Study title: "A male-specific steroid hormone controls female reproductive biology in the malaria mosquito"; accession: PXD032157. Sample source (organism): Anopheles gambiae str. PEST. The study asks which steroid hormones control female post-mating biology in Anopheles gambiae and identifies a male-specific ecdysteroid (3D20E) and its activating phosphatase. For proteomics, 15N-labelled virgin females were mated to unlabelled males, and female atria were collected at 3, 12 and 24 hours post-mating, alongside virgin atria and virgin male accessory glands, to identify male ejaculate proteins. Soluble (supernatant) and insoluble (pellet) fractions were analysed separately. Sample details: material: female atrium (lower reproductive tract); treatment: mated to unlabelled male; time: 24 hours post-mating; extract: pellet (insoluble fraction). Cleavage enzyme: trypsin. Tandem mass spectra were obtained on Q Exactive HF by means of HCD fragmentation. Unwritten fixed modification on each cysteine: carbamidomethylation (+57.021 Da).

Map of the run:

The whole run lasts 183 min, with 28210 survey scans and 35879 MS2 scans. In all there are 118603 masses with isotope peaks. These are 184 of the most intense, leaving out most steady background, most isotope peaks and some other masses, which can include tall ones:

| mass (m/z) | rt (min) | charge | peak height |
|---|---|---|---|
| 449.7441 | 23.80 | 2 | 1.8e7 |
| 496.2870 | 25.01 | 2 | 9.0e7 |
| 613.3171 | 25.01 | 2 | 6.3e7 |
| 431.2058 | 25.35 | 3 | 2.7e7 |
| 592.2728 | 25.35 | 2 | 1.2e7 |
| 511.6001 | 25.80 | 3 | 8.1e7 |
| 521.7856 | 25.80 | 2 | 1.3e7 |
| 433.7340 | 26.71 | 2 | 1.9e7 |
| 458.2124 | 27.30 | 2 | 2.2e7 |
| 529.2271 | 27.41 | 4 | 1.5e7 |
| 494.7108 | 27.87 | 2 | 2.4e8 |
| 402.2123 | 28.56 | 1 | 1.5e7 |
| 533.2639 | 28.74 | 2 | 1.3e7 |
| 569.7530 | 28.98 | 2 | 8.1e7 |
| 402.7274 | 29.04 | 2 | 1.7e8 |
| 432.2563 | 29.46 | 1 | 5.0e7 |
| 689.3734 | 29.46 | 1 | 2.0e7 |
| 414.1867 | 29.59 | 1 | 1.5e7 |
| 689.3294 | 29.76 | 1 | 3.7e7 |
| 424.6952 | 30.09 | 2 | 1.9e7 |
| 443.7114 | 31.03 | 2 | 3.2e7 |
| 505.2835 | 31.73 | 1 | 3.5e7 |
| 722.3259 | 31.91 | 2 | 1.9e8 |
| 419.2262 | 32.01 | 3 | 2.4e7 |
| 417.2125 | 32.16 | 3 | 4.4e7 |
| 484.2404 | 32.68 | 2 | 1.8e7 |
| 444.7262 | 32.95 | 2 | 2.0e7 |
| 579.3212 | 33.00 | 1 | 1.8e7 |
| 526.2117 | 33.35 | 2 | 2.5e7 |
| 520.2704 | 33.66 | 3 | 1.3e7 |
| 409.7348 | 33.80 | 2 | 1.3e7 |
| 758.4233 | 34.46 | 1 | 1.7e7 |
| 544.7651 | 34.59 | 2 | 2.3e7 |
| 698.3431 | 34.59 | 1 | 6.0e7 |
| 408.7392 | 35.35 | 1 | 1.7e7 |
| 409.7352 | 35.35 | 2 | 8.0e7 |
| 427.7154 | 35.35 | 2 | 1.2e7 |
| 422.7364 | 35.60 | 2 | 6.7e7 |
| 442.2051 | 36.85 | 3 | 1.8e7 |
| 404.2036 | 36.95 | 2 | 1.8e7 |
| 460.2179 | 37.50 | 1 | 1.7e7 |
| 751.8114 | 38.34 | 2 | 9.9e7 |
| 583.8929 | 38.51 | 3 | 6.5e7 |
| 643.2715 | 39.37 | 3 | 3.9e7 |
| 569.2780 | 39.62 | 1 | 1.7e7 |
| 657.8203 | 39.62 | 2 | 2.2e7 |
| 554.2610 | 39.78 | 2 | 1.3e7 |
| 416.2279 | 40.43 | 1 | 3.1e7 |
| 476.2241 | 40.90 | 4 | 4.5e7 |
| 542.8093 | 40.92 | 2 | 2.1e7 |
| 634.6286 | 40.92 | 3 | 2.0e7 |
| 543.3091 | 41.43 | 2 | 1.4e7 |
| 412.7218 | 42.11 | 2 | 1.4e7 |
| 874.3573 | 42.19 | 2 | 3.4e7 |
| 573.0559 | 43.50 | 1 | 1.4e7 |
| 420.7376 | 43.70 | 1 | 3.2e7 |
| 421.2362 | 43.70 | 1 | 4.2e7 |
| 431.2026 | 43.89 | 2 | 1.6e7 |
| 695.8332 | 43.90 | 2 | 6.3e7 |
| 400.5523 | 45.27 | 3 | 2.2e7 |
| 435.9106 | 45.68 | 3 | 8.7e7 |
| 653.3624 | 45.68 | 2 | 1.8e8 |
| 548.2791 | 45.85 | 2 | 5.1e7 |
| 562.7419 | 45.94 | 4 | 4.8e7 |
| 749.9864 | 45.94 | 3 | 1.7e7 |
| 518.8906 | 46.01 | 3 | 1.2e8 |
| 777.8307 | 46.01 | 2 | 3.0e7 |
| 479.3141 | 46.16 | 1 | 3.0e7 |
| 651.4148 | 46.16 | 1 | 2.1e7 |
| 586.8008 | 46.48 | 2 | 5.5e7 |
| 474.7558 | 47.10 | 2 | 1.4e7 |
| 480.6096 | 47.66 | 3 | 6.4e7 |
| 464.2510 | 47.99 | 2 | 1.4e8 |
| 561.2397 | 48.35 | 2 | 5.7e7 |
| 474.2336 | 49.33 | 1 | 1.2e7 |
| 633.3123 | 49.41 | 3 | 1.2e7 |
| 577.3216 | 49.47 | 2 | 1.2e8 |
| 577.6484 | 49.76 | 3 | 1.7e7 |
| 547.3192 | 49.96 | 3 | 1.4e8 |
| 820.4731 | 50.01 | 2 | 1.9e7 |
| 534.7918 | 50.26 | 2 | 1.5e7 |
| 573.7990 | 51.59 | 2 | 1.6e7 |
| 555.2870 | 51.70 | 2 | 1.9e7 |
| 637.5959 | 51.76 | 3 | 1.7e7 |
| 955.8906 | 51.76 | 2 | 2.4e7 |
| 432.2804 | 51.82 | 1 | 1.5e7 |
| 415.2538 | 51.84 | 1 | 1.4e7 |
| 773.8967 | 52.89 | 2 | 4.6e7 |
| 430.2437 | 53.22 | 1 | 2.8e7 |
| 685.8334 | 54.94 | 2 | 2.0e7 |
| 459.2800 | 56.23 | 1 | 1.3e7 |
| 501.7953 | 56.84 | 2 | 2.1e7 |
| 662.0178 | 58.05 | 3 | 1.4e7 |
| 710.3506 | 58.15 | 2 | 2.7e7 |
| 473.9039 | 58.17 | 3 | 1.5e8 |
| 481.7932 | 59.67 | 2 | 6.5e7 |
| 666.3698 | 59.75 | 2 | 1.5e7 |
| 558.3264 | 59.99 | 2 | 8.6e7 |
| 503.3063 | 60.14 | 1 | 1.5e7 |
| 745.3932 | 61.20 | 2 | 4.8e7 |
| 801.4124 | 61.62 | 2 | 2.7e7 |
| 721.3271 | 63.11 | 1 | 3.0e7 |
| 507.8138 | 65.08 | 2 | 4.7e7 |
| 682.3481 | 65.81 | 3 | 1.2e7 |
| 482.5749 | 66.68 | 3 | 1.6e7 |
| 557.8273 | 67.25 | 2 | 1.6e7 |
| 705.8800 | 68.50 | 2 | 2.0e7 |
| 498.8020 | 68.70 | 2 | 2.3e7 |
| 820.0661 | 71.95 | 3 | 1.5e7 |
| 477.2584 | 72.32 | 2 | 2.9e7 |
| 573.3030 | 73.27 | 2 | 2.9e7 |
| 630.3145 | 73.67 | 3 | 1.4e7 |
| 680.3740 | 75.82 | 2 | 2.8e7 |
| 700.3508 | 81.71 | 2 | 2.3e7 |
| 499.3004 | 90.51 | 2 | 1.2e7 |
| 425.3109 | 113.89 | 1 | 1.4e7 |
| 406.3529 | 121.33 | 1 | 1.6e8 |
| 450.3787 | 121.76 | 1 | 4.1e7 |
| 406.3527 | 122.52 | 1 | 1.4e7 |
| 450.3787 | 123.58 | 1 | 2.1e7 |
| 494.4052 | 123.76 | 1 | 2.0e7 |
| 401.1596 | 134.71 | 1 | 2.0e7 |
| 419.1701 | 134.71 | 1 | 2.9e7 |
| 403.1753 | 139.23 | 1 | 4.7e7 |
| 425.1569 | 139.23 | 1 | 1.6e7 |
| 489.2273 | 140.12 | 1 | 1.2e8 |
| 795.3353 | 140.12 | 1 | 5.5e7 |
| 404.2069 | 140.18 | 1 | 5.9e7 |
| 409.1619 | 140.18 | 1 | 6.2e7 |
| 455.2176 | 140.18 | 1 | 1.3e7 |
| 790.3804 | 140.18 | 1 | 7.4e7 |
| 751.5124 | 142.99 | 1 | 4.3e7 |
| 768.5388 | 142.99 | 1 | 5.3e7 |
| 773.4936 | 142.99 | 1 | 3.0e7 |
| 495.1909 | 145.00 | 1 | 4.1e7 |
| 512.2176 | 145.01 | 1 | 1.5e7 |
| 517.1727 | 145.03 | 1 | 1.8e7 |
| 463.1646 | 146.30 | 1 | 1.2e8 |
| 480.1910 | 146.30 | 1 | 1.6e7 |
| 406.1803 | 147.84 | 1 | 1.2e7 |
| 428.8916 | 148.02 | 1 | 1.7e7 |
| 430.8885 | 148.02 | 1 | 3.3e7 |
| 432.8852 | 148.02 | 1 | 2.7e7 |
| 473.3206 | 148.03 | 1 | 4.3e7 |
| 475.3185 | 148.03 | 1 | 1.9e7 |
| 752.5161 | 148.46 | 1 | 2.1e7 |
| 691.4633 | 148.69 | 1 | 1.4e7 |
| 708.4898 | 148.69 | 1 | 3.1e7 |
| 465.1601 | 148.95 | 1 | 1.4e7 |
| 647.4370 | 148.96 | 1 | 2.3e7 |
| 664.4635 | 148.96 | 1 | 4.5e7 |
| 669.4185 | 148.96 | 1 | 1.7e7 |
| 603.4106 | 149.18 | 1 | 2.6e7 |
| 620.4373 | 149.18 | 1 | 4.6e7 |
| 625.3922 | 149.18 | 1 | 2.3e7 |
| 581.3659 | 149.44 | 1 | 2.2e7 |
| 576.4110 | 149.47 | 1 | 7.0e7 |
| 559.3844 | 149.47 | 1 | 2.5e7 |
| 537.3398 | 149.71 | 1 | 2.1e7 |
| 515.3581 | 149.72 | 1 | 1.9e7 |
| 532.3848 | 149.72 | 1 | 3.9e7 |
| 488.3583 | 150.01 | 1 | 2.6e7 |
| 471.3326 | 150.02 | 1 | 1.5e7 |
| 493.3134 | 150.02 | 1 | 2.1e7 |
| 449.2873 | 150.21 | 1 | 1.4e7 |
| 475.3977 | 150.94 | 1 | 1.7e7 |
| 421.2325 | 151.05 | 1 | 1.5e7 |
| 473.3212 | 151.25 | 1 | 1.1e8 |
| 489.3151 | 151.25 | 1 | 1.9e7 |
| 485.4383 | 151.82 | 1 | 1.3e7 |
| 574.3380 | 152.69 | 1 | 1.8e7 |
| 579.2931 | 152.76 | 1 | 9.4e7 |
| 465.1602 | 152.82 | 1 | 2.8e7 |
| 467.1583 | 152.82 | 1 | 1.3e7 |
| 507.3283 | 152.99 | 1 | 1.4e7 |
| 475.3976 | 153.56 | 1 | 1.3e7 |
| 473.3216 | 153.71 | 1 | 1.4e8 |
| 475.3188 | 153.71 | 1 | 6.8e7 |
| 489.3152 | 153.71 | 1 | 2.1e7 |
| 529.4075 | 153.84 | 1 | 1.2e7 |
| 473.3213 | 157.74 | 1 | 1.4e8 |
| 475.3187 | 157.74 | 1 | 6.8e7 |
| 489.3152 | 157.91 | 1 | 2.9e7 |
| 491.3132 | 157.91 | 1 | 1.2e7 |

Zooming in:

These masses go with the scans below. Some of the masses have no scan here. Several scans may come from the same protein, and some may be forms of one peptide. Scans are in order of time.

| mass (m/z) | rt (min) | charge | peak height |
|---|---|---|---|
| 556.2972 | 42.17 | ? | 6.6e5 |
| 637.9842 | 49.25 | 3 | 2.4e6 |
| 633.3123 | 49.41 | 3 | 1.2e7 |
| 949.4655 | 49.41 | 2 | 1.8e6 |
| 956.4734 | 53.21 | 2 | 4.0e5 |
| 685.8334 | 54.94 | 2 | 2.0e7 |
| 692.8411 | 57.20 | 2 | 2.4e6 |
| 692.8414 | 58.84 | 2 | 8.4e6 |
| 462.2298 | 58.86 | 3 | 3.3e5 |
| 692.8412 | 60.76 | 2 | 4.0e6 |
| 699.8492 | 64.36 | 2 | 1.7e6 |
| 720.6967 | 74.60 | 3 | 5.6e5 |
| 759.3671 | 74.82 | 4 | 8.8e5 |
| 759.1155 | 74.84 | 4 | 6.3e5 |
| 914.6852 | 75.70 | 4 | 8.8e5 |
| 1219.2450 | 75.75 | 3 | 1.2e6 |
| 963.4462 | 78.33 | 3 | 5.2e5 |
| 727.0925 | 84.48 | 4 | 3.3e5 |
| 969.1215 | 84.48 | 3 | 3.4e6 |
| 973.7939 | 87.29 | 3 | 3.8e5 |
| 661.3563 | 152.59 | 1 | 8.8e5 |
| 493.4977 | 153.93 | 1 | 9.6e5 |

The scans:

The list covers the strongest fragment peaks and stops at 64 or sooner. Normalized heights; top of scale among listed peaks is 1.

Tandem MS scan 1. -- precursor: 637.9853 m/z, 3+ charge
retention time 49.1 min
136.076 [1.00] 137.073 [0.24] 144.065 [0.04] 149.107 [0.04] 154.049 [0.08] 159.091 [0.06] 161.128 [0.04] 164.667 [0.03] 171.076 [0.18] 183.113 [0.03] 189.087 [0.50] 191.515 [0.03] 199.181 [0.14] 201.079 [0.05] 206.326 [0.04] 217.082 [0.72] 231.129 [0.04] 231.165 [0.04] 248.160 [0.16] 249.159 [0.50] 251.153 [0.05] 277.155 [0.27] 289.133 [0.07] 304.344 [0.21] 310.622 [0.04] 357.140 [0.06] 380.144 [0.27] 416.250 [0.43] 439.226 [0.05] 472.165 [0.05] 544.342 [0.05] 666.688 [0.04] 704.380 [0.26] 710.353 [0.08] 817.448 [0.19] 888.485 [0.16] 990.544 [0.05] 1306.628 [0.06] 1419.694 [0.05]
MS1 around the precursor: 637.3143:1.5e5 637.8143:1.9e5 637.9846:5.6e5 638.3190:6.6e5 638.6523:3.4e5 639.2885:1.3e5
Marked peaks: no ion series assigned
First choice: none found

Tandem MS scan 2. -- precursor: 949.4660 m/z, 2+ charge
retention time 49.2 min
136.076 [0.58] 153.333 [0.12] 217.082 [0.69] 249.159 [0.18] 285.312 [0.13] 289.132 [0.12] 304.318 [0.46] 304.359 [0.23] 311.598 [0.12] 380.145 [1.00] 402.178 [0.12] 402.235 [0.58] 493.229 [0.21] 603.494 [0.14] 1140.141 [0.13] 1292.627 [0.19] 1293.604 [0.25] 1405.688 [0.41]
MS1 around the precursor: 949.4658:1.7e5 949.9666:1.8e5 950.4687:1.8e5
Marked peaks:
* 402.24 = y4
* 1405.69 = y13
* 217.08 = b2 +SE
* 380.15 = b3 +Y
* 493.23 = b4 +I
* 289.13 = int CK
* 136.08 = imm(Y)
First choice: SEYILDDSTAICKPASK [strong]

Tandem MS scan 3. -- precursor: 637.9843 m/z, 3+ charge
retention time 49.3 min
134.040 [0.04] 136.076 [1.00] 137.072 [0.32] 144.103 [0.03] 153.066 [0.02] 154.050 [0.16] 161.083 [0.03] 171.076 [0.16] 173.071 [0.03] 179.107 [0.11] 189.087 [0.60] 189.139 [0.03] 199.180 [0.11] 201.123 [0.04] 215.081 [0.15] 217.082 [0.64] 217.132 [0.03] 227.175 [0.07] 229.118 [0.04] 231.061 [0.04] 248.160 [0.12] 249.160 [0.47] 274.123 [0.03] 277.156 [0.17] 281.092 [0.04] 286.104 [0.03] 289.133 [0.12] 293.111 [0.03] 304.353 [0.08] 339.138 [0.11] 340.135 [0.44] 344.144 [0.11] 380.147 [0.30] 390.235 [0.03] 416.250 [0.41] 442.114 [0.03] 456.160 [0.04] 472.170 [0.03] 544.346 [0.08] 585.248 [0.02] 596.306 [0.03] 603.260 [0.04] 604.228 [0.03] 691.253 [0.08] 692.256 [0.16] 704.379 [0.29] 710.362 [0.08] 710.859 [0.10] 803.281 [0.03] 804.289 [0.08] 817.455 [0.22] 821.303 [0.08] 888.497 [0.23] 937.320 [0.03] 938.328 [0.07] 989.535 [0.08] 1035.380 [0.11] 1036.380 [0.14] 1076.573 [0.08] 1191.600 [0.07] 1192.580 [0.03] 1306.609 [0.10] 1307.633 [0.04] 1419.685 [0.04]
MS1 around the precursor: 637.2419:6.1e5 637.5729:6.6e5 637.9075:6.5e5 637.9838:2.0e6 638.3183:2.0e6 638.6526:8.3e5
Marked peaks: no ion series assigned
First choice: not identified

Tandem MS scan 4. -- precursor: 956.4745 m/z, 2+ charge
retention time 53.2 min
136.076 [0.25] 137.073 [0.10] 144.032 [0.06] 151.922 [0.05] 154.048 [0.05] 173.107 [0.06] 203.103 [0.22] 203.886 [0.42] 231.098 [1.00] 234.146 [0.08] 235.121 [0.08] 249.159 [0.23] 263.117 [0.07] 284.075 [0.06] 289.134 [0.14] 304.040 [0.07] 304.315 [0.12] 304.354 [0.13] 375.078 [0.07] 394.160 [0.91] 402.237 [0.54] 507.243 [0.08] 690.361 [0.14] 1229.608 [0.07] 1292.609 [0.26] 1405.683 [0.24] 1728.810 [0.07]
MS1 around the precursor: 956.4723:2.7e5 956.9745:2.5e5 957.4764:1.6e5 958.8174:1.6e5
Marked peaks:
* 234.15 = y2 +SK
* 402.24 = y4 +PA
* 690.36 = y6 +CK
* 1292.61 = y12
* 1405.68 = y13 +L
* 231.10 = b2 +SE[Methyl]
* 394.16 = b3 +Y
* 507.24 = b4 +I
* 203.10 = a2
* 289.13 = int CK
* 136.08 = imm(Y)
First choice: SE[Methyl]YILDDSTAICKPASK [weak]

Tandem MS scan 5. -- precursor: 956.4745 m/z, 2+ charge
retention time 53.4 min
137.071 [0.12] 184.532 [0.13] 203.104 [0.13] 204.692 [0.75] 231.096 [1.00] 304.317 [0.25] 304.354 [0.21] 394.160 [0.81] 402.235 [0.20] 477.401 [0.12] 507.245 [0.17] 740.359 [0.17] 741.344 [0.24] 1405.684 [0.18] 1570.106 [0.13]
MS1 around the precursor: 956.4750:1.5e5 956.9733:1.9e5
Marked peaks:
* 402.24 = y4
* 1405.68 = y13
* 231.10 = b2 +SE[Methyl]
* 394.16 = b3 +Y
* 507.25 = b4 +I
* 203.10 = a2
First choice: SE[Methyl]YILDDSTAICKPASK [weak]

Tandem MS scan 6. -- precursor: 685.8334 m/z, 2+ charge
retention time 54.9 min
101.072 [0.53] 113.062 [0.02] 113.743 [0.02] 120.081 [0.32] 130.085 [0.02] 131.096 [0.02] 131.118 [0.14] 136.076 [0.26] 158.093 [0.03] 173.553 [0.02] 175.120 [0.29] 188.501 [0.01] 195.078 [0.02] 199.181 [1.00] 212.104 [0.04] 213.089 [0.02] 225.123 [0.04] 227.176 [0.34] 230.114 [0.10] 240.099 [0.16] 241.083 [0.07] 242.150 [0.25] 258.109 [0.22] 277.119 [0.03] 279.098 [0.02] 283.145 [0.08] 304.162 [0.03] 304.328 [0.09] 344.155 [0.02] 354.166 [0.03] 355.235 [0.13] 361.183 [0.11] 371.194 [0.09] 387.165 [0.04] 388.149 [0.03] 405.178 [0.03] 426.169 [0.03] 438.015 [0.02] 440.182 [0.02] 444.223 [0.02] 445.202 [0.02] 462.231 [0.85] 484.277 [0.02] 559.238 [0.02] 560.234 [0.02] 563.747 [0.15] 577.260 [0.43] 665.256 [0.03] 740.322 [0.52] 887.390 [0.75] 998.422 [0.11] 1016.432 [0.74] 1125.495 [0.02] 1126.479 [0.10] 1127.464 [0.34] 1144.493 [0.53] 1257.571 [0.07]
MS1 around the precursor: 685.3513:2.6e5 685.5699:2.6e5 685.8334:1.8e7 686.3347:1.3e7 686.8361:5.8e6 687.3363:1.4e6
Marked peaks:
* 175.12 = y1 +R
* 304.16 = y2 +E
* 361.18 = y3 +G
* 462.23 = y4 +T
* 577.26 = y5 +D
* 740.32 = y6 +Y
* 887.39 = y7 +F
* 1016.43 = y8 +E
* 1144.49 = y9 +Q
* 1257.57 = y10 +L
* 227.18 = b2 +IL
* 355.24 = b3 +Q
* 484.28 = b4 +E
* 158.09 = y1-17
* 344.16 = y3-17
* 444.22 = y4-18
* 445.20 = y4-17
* 560.23 = y5-17
* 998.42 = y8-18
* 1126.48 = y9-18
* 1127.46 = y9-17
* 563.75 = y9-18(2+)
* 199.18 = a2
* 230.11 = int QE-28
* 240.10 = int QE-18
* 242.15 = int LQ
* 258.11 = int QE
* 277.12 = int EF
* 279.10 = int YD
* 371.19 = int LQE
* 387.17 = int QEF-18
* 405.18 = int QEF
* 426.17 = int FYD
* 440.18 = int EFY
* 101.07 = imm(Q)
* 120.08 = imm(F)
* 136.08 = imm(Y)
First choice: ILQEFYDTGER [very strong]

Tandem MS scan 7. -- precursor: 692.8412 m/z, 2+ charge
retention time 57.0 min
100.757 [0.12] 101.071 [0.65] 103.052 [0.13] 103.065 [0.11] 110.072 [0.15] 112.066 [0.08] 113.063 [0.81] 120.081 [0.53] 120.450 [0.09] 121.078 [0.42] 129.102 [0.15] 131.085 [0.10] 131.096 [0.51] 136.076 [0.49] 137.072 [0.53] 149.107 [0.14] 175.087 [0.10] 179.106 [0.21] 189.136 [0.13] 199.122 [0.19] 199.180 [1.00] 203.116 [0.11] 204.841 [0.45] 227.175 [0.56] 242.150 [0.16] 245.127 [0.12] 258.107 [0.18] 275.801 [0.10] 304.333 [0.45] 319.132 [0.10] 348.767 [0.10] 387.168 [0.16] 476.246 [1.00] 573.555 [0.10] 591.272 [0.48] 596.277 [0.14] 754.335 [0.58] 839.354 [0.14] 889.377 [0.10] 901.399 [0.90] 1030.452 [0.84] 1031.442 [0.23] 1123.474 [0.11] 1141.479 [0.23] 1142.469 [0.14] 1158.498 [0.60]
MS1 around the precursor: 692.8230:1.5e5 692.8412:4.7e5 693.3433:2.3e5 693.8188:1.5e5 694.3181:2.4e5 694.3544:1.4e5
Against scan 6, this peptide measures about 14.02 Da heavier. Recurring here: scan 6's b2. Shifted by that mass: scan 6's y1 to 189.14, y4 to 476.25, y5 to 591.27, y6 to 754.34, y7 to 901.40.
Marked peaks:
* 189.14 = y1 +R[Methyl]
* 476.25 = y4 +TGE
* 591.27 = y5 +D
* 754.34 = y6 +Y
* 901.40 = y7 +F
* 1030.45 = y8 +E
* 1158.50 = y9 +Q
* 227.18 = b2 +IL
* 1141.48 = y9-17
* 199.18 = a2
* 242.15 = int LQ
* 258.11 = int QE
* 101.07 = imm(Q)
* 120.08 = imm(F)
* 136.08 = imm(Y)
First choice: ILQEFYDTGER[Methyl] [weak] / ILQEFYDTGE[Methyl]R [very weak]
The doubt is over which residue is modified.

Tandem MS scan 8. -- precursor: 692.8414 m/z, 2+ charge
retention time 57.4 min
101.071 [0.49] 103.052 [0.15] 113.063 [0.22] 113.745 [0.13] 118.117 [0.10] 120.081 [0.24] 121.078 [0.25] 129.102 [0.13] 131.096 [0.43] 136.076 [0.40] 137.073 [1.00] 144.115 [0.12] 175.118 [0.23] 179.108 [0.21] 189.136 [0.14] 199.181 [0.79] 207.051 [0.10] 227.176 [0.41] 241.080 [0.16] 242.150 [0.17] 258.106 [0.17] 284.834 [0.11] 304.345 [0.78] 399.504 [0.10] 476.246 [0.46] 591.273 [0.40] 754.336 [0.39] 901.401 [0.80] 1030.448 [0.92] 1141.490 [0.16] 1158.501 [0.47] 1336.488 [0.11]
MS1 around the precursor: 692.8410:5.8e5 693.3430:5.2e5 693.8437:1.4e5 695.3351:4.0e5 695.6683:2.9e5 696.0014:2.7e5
Compared with scan 6, the neutral mass is about 14.02 Da heavier. Shared peaks include scan 6's b2 and y1. Shifted by that mass: that scan's y4 to 476.25, y5 to 591.27, y6 to 754.34, y7 to 901.40, y8 to 1030.45.
Marked peaks:
* 175.12 = y1 +R
* 476.25 = y4 +TGE[Methyl]
* 591.27 = y5 +D
* 754.34 = y6 +Y
* 901.40 = y7 +F
* 1030.45 = y8 +E
* 1158.50 = y9 +Q
* 227.18 = b2 +IL
* 1141.49 = y9-17
* 199.18 = a2
* 242.15 = int LQ
* 101.07 = imm(Q)
* 120.08 = imm(F)
* 136.08 = imm(Y)
First choice: ILQEFYDTGE[Methyl]R [moderate]

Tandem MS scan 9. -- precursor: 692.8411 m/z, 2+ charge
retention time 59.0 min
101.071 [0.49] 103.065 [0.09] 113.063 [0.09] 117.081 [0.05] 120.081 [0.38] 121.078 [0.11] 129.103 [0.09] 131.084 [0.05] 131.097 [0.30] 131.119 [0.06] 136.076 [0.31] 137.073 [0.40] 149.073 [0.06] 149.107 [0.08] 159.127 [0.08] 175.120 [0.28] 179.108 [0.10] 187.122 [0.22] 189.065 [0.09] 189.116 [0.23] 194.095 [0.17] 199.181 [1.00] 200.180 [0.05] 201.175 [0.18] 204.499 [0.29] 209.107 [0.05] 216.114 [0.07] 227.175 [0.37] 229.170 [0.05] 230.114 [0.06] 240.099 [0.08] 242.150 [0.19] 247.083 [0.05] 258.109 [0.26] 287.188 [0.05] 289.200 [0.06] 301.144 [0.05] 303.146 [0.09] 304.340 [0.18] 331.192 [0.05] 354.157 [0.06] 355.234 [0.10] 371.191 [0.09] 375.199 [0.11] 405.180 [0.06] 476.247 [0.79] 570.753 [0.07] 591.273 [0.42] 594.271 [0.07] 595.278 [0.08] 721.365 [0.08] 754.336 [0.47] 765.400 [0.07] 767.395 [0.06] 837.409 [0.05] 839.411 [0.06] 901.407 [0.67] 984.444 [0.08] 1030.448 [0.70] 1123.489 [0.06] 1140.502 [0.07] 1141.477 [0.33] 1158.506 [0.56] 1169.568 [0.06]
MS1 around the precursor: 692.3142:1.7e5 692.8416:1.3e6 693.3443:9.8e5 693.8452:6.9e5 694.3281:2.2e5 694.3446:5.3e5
Compared with scan 6, this peptide measures about 14.02 Da heavier. Shared peaks include scan 6's b2, b3 and y1. Shifted by that mass: that scan's y3 to 375.20, y4 to 476.25, y5 to 591.27, y6 to 754.34, y7 to 901.41.
Marked peaks:
* 175.12 = y1 +R
* 375.20 = y3 +GE[Methyl]
* 476.25 = y4 +T
* 591.27 = y5 +D
* 754.34 = y6 +Y
* 901.41 = y7 +F
* 1030.45 = y8 +E
* 1158.51 = y9 +Q
* 227.18 = b2 +IL
* 355.23 = b3 +Q
* 1140.50 = y9-18
* 1141.48 = y9-17
* 570.75 = y9-18(2+)
* 199.18 = a2
* 230.11 = int QE-28
* 240.10 = int QE-18
* 242.15 = int LQ
* 258.11 = int QE
* 371.19 = int LQE
* 405.18 = int QEF
* 101.07 = imm(Q)
* 120.08 = imm(F)
* 136.08 = imm(Y)
First choice: ILQEFYDTGE[Methyl]R [strong]

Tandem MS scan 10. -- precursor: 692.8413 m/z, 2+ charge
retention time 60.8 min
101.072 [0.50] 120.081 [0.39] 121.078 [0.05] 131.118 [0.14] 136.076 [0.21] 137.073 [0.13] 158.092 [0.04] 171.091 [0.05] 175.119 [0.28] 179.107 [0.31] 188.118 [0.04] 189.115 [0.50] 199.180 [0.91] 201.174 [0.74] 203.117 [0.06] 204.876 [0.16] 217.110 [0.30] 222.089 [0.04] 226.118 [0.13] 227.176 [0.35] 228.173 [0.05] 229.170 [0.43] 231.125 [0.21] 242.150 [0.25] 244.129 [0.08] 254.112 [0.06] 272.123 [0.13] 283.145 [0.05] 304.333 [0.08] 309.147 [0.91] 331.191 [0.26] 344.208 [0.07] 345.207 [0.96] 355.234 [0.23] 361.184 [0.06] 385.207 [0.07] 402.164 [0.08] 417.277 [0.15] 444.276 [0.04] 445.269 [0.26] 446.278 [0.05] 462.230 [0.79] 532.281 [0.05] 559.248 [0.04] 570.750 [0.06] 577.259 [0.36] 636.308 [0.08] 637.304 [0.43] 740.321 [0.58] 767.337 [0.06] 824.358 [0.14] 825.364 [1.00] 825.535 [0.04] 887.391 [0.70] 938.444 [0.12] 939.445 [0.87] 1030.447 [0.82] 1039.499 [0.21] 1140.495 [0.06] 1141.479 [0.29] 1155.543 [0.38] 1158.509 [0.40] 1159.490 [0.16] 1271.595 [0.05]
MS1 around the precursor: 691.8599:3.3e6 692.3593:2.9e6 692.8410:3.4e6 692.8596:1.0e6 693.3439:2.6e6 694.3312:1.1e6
Same precursor as scan 9, but 2 min later. A modification may sit on another residue here, which would move the fragments between the two sites. Recurring here: that scan's b2, b3, y1, y8 and y9.
Marked peaks:
* 175.12 = y1 +R
* 361.18 = y3 +GE
* 462.23 = y4 +T
* 577.26 = y5 +D
* 740.32 = y6 +Y
* 887.39 = y7 +F
* 1030.45 = y8 +E[Methyl]
* 1158.51 = y9 +Q
* 1271.60 = y10 +L
* 227.18 = b2 +IL
* 355.23 = b3 +Q
* 158.09 = y1-17
* 559.25 = y5-18
* 1140.50 = y9-18
* 1141.48 = y9-17
* 570.75 = y9-18(2+)
* 199.18 = a2
* 385.21 = int LQE[Methyl]
* 532.28 = int LQE[Methyl]F
* 101.07 = imm(Q)
* 120.08 = imm(F)
* 136.08 = imm(Y)
First choice: ILQE[Methyl]FYDTGER [strong]

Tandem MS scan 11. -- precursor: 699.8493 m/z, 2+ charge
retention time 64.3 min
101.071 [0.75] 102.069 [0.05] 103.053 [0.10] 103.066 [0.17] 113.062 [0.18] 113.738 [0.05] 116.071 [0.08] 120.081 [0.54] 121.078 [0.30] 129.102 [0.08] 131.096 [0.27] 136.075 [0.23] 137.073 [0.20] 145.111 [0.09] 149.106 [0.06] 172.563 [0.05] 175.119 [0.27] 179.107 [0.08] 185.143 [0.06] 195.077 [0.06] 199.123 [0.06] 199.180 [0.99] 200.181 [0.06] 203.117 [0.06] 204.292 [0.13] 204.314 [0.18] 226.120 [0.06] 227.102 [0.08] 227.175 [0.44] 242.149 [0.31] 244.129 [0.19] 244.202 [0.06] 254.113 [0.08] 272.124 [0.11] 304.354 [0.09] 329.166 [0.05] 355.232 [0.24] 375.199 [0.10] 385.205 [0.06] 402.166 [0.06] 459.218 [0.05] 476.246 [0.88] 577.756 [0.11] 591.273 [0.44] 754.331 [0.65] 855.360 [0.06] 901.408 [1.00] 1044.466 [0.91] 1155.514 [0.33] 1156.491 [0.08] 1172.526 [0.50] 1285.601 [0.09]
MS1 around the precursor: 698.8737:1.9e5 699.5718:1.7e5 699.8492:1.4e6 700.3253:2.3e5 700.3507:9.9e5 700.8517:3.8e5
Against scan 10, the neutral mass is about 14.02 Da heavier. Shared peaks include scan 10's b2, b3 and y1. Moved by the same mass: that scan's y3 to 375.20, y4 to 476.25, y5 to 591.27, y6 to 754.33, y7 to 901.41.
Marked peaks:
* 175.12 = y1 +R
* 375.20 = y3 +GE[Methyl]
* 476.25 = y4 +T
* 591.27 = y5 +D
* 754.33 = y6 +Y
* 901.41 = y7 +F
* 1044.47 = y8 +E[Methyl]
* 1172.53 = y9 +Q
* 1285.60 = y10 +L
* 227.18 = b2 +IL
* 355.23 = b3 +Q
* 459.22 = y4-17
* 577.76 = y9-18(2+)
* 199.18 = a2
* 242.15 = int LQ
* 244.13 = int QE[Methyl]-28
* 254.11 = int QE[Methyl]-18
* 272.12 = int QE[Methyl]
* 385.21 = int LQE[Methyl]
* 101.07 = imm(Q)
* 120.08 = imm(F)
* 136.08 = imm(Y)
First choice: ILQE[Methyl]FYDTGE[Methyl]R [strong]

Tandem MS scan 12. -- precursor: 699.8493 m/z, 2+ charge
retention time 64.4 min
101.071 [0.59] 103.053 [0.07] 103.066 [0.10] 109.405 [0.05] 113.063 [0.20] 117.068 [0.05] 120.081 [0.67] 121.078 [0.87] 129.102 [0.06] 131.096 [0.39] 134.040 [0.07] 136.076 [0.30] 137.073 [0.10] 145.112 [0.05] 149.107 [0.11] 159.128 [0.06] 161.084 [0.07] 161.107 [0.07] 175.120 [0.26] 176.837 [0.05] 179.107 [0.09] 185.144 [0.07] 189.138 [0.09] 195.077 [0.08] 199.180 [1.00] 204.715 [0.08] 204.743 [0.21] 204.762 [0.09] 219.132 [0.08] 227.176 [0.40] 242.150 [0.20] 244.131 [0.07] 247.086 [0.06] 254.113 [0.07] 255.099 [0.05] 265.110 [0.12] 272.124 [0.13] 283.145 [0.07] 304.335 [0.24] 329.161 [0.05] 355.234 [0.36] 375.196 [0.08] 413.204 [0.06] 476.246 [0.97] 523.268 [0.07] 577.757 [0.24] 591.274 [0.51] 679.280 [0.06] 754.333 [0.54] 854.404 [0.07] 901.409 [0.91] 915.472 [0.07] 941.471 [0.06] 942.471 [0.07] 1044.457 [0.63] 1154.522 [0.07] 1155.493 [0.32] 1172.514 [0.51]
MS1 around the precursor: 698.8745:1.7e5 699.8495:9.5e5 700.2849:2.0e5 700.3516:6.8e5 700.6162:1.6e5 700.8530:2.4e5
The same precursor as scan 11 and at about the same time. The peaks in common include scan 11's y1, y3, y4, y5, y6, y7, y8 and y9.
Marked peaks:
* 175.12 = y1 +R
* 375.20 = y3 +GE[Methyl]
* 476.25 = y4 +T
* 591.27 = y5 +D
* 754.33 = y6 +Y
* 901.41 = y7 +F
* 1044.46 = y8 +E[Methyl]
* 1172.51 = y9 +Q
* 227.18 = b2 +IL
* 355.23 = b3 +Q
* 1154.52 = y9-18
* 1155.49 = y9-17
* 577.76 = y9-18(2+)
* 199.18 = a2
* 242.15 = int LQ
* 244.13 = int QE[Methyl]-28
* 254.11 = int QE[Methyl]-18
* 272.12 = int QE[Methyl]
* 101.07 = imm(Q)
* 120.08 = imm(F)
* 136.08 = imm(Y)
First choice: ILQE[Methyl]FYDTGE[Methyl]R [strong]

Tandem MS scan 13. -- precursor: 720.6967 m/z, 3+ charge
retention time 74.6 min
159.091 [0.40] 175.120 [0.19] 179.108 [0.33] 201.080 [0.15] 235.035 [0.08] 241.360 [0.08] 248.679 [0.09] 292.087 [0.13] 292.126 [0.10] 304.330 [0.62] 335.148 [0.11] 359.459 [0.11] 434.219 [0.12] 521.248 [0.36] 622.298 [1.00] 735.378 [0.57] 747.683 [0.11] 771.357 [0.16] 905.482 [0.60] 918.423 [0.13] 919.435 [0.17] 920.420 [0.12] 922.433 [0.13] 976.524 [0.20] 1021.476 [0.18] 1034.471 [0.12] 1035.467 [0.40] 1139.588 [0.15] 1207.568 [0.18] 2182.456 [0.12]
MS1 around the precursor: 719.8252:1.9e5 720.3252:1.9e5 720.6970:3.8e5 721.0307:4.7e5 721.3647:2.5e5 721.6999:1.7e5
Marked peaks:
* 175.12 = y1 +R
* 335.15 = y2 +C
* 434.22 = y3 +V
* 521.25 = y4 +S
* 622.30 = y5 +T
* 735.38 = y6 +L
* 905.48 = y8 +GL
* 976.52 = y9 +A
* 1139.59 = y10 +Y
* 922.43 = b7
* 1021.48 = b8 +V
* 159.09 = imm(W)
First choice: VKYGQCWVYAGLLTSVCR [very strong]

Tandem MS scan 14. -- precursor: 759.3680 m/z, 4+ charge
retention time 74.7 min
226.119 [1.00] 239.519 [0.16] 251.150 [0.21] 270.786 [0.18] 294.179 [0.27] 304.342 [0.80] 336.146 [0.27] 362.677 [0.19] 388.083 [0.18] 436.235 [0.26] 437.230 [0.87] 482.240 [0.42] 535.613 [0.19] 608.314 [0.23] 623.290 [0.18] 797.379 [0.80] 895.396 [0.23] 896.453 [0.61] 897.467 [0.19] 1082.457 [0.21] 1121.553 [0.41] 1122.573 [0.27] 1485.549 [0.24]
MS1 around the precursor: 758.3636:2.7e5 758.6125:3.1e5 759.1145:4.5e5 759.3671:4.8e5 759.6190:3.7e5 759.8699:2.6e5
Marked peaks:
* 294.18 = y2 +FK
* 482.24 = y4 +GM
* 797.38 = y7 +LSD
* 896.45 = y8 +V
* 1121.55 = y10 +PQ
* 608.31 = b5
* 226.12 = b2-18
* 251.15 = int LH
First choice: KDLHNPTYDGWQAVDATPQVLSDGMFK selected as M+1 [weak]

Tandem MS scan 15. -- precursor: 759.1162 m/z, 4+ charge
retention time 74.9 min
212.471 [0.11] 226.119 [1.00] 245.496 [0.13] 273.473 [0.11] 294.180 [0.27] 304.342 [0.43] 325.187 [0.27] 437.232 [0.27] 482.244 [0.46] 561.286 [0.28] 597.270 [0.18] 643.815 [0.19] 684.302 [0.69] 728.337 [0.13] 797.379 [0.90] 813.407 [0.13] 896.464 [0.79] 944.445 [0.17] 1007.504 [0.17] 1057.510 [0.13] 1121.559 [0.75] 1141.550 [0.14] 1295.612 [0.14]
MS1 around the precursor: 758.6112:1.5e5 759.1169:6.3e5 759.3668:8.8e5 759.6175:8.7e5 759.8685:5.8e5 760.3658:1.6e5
Marked peaks:
* 294.18 = y2 +FK
* 482.24 = y4 +GM
* 597.27 = y5 +D
* 684.30 = y6 +S
* 797.38 = y7 +L
* 896.46 = y8 +V
* 1121.56 = y10 +PQ
* 561.29 = y10(2+)
* 728.34 = b12(2+)
* 226.12 = b2-18
* 325.19 = int PQV
First choice: KDLHNPTYDGWQAVDATPQVLSDGMFK [strong]

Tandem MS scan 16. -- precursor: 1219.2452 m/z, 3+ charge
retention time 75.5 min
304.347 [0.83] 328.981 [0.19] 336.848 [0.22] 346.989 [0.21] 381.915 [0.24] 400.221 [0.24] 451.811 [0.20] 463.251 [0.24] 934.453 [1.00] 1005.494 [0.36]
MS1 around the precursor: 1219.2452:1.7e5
Marked peaks:
* 463.25 = y5
* 934.45 = y9
* 1005.49 = y10 +A
* 400.22 = b5
First choice: ALSGALNTADGTGVLQGNWSNNYEGGTAPTSWTGSAK selected as M+2 [weak]

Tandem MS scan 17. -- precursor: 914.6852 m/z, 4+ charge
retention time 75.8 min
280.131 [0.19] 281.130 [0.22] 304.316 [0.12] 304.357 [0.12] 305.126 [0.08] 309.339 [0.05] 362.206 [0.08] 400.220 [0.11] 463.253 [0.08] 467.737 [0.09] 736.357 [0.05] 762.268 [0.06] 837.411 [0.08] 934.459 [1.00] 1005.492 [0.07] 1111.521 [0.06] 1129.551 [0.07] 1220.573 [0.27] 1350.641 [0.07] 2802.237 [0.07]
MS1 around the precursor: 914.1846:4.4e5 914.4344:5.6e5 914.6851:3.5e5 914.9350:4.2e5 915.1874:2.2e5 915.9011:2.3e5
Marked peaks:
* 362.21 = y4
* 463.25 = y5 +T
* 736.36 = y7 +SW
* 837.41 = y8 +T
* 934.46 = y9 +P
* 467.74 = y9(2+)
* 1005.49 = y10 +A
* 1220.57 = y13 +GGT
* 400.22 = b5
* 1129.55 = b13
* 1111.52 = b13-18
First choice: ALSGALNTADGTGVLQGNWSNNYEGGTAPTSWTGSAK selected as M+2 [strong]

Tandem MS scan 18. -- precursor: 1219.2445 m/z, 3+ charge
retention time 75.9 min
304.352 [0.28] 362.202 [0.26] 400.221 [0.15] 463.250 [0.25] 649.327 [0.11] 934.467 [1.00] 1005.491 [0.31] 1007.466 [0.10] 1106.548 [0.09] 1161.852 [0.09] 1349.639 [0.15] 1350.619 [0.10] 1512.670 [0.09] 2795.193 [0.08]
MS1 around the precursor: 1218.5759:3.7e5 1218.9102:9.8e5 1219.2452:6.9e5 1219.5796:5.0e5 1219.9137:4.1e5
Marked peaks:
* 362.20 = y4
* 463.25 = y5 +T
* 649.33 = y6 +W
* 934.47 = y9 +PTS
* 1005.49 = y10 +A
* 1106.55 = y11 +T
* 1349.64 = y14 +EGG
* 1512.67 = y15 +Y
* 1007.47 = y19(2+)
* 400.22 = b5
First choice: ALSGALNTADGTGVLQGNWSNNYEGGTAPTSWTGSAK selected as M+2 [strong]

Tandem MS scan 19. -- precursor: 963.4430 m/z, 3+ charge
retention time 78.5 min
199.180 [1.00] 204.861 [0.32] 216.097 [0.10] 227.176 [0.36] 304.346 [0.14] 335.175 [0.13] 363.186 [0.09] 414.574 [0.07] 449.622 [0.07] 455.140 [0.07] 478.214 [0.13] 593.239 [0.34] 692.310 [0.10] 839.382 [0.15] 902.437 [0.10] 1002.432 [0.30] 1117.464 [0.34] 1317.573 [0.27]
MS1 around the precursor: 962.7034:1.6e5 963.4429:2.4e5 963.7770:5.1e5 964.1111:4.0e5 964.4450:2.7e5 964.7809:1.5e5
Marked peaks:
* 363.19 = y3 +SEK
* 478.21 = y4 +D
* 593.24 = y5 +D
* 692.31 = y6 +V
* 839.38 = y7 +F
* 1002.43 = y8 +Y
* 1117.46 = y9 +D
* 1317.57 = y11 +SI
* 227.18 = b2 +II
* 199.18 = a2
* 216.10 = int TN
First choice: IITNFESAGDHDASLSIDYFVDDSEK [strong]

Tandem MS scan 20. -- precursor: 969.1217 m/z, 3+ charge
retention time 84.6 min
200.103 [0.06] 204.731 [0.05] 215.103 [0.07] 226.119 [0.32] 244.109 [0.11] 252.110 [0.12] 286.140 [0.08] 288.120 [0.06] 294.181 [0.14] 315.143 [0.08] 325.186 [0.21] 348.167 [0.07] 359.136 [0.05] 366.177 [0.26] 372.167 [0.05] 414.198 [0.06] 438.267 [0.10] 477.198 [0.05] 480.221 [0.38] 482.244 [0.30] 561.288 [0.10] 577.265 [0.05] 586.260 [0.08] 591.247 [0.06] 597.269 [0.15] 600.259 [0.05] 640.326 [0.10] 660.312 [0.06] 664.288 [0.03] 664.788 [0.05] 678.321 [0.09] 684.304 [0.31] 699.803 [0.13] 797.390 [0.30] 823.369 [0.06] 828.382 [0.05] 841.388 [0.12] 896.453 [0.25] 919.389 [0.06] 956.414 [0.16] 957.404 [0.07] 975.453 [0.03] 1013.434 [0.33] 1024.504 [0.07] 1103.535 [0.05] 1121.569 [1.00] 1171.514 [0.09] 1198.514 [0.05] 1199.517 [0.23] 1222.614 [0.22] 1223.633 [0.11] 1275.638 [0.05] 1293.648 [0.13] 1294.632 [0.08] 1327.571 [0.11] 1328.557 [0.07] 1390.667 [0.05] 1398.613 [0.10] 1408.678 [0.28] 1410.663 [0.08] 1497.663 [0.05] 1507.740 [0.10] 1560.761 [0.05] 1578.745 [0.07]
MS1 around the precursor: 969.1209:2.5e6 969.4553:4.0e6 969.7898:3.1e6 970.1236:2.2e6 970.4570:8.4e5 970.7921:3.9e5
Against scan 15, this peptide measures about 128.09 Da lighter. Recurring here: scan 15's y2, y4, y5, y6, y7, y8, y10 and y10(2+). Moved by the same mass, divided by the ion's charge: that scan's b12(2+) to 664.29 (b11(2+) here).
Marked peaks:
* 294.18 = y2 +FK
* 482.24 = y4 +GM
* 597.27 = y5 +D
* 684.30 = y6 +S
* 797.39 = y7 +L
* 896.45 = y8 +V
* 1024.50 = y9 +Q
* 1121.57 = y10 +P
* 561.29 = y10(2+)
* 1222.61 = y11 +T
* 1293.65 = y12 +A
* 1408.68 = y13 +D
* 1507.74 = y14 +V
* 366.18 = b3 +DLH
* 480.22 = b4 +N
* 577.27 = b5 +P
* 678.32 = b6 +T
* 841.39 = b7 +Y
* 956.41 = b8 +D
* 1013.43 = b9 +G
* 1199.52 = b10 +W
* 600.26 = b10(2+)
* 1327.57 = b11 +Q
* 664.29 = b11(2+)
* 1398.61 = b12 +A
* 699.80 = b12(2+)
* 1497.66 = b13 +V
* 1275.64 = y12-18
* 1390.67 = y13-18
* 1560.76 = y15-18
* 348.17 = b3-18
* 660.31 = b6-18
* 823.37 = b7-18
* 591.25 = b10-18(2+)
* 1171.51 = a10
* 200.10 = int QA
* 215.10 = int VD
* 226.12 = int PQ
* 244.11 = int GW
* 252.11 = int HN
* 286.14 = int AVD
* 288.12 = int DAT
* 315.14 = int WQ
* 325.19 = int PQV
* 359.14 = int DGW
* 372.17 = int GWQ
* 414.20 = int QAVD
* 477.20 = int PTYD
* 640.33 = int PQVLSD
* 664.79 = b11(2+) 13C
First choice: DLHNPTYDGWQAVDATPQVLSDGMFK [very strong]

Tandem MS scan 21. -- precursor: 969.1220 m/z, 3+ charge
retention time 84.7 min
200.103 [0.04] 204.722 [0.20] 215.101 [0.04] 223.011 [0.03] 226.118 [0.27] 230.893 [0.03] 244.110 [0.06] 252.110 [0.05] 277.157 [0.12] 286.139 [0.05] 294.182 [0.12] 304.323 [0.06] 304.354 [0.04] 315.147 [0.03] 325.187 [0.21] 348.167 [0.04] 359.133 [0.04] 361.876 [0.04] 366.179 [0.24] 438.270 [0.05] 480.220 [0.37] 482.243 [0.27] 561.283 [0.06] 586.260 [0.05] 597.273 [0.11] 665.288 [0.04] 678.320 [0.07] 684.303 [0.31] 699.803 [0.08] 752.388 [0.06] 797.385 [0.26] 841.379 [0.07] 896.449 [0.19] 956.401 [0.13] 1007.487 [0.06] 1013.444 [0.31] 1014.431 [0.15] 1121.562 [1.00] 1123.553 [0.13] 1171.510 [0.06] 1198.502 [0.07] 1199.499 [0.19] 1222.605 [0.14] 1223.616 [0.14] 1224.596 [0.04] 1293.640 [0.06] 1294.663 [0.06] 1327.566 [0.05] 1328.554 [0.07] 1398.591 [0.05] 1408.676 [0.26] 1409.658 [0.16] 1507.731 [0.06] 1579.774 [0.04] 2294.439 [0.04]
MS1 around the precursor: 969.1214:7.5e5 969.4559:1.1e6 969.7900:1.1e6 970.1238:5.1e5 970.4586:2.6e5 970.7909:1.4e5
Same precursor as scan 20 and at about the same time. Shared peaks include scan 20's y7, y8, y10, y10(2+), y11, y12, y13 and y14.
Marked peaks:
* 294.18 = y2 +FK
* 482.24 = y4 +GM
* 597.27 = y5 +D
* 684.30 = y6 +S
* 797.39 = y7 +L
* 896.45 = y8 +V
* 1121.56 = y10 +PQ
* 561.28 = y10(2+)
* 1222.61 = y11 +T
* 1293.64 = y12 +A
* 1408.68 = y13 +D
* 1507.73 = y14 +V
* 366.18 = b3 +DLH
* 480.22 = b4 +N
* 678.32 = b6 +PT
* 841.38 = b7 +Y
* 956.40 = b8 +D
* 1013.44 = b9 +G
* 1199.50 = b10 +W
* 1327.57 = b11 +Q
* 1398.59 = b12 +A
* 699.80 = b12(2+)
* 277.16 = y2-17
* 1007.49 = y9-17
* 348.17 = b3-18
* 1171.51 = a10
* 200.10 = int QA
* 215.10 = int VD
* 226.12 = int PQ
* 244.11 = int GW
* 252.11 = int HN
* 286.14 = int AVD
* 315.15 = int WQ
* 325.19 = int PQV
* 359.13 = int DGW
* 438.27 = int PQVL
* 1223.62 = y11 13C
First choice: DLHNPTYDGWQAVDATPQVLSDGMFK [very strong]

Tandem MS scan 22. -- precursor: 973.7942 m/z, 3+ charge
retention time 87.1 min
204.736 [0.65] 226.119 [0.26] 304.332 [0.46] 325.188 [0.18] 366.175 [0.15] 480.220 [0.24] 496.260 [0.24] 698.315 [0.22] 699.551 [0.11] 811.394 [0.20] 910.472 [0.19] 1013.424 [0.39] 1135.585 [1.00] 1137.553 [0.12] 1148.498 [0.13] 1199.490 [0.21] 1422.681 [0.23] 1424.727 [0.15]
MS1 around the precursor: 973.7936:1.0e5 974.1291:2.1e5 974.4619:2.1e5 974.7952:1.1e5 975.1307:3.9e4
Marked peaks: no ion series assigned
First choice: no confident match

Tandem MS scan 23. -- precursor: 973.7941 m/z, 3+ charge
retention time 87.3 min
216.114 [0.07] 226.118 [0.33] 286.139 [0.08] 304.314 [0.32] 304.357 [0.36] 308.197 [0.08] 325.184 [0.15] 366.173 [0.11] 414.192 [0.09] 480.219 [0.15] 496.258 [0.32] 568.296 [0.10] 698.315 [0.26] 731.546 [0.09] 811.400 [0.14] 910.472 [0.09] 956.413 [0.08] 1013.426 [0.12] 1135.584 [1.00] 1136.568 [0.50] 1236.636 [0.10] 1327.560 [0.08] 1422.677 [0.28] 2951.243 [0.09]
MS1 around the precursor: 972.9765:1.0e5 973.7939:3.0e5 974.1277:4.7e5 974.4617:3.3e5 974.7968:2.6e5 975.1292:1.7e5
Marked peaks: no ion series assigned
First choice: unknown

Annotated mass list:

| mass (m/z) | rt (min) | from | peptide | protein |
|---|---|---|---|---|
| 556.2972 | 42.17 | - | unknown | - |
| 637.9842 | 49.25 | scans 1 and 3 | unknown | - |
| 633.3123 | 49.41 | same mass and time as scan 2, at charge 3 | SEYILDDSTAICKPASK | Transglutaminase (D2K8K8) |
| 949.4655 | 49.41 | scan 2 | SEYILDDSTAICKPASK | Transglutaminase (D2K8K8) |
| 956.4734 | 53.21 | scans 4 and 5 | SE[Methyl]YILDDSTAICKPASK (only a guess) | Transglutaminase (D2K8K8), if the peptide is right |
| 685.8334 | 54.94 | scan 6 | ILQEFYDTGER | Transglutaminase (D2K8K8) |
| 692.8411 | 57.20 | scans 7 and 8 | ILQEFYDTGE[Methyl]R (uncertain) | Transglutaminase (D2K8K8), if the peptide is right |
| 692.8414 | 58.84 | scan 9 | ILQEFYDTGE[Methyl]R | Transglutaminase (D2K8K8) |
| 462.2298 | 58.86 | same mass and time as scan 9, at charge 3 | ILQEFYDTGE[Methyl]R | Transglutaminase (D2K8K8) |
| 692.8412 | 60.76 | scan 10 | ILQE[Methyl]FYDTGER | Transglutaminase (D2K8K8) |
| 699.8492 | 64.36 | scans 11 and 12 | ILQE[Methyl]FYDTGE[Methyl]R | Transglutaminase (D2K8K8) |
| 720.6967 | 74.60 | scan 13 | VKYGQCWVYAGLLTSVCR | Transglutaminase (D2K8K8) |
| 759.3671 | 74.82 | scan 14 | KDLHNPTYDGWQAVDATPQVLSDGMFK selected as M+1 (uncertain) | Transglutaminase (D2K8K8), if the peptide is right |
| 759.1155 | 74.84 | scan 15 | KDLHNPTYDGWQAVDATPQVLSDGMFK | Transglutaminase (D2K8K8) |
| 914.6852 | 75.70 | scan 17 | ALSGALNTADGTGVLQGNWSNNYEGGTAPTSWTGSAK selected as M+2 | Transglutaminase (D2K8K8) |
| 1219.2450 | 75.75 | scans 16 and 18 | ALSGALNTADGTGVLQGNWSNNYEGGTAPTSWTGSAK selected as M+2 | Transglutaminase (D2K8K8) |
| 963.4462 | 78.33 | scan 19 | IITNFESAGDHDASLSIDYFVDDSEK | Transglutaminase (D2K8K8) |
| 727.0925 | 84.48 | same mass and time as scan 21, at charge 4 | DLHNPTYDGWQAVDATPQVLSDGMFK | Transglutaminase (D2K8K8) |
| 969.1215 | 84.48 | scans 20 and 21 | DLHNPTYDGWQAVDATPQVLSDGMFK | Transglutaminase (D2K8K8) |
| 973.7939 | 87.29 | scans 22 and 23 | unknown | - |
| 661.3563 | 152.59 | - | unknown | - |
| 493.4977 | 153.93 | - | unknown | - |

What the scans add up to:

- Scans 2, 6, 7, 9, 10, 11, 12, 13, 15, 17, 18, 19, 20 and 21: 7 peptides of Transglutaminase (AGAP009099, D2K8K8). These scans cover residues 209-225, 269-334, 342-367 and 391-417 of its 748 residues. Scans 4, 5, 8, 14 and 16 may belong here too.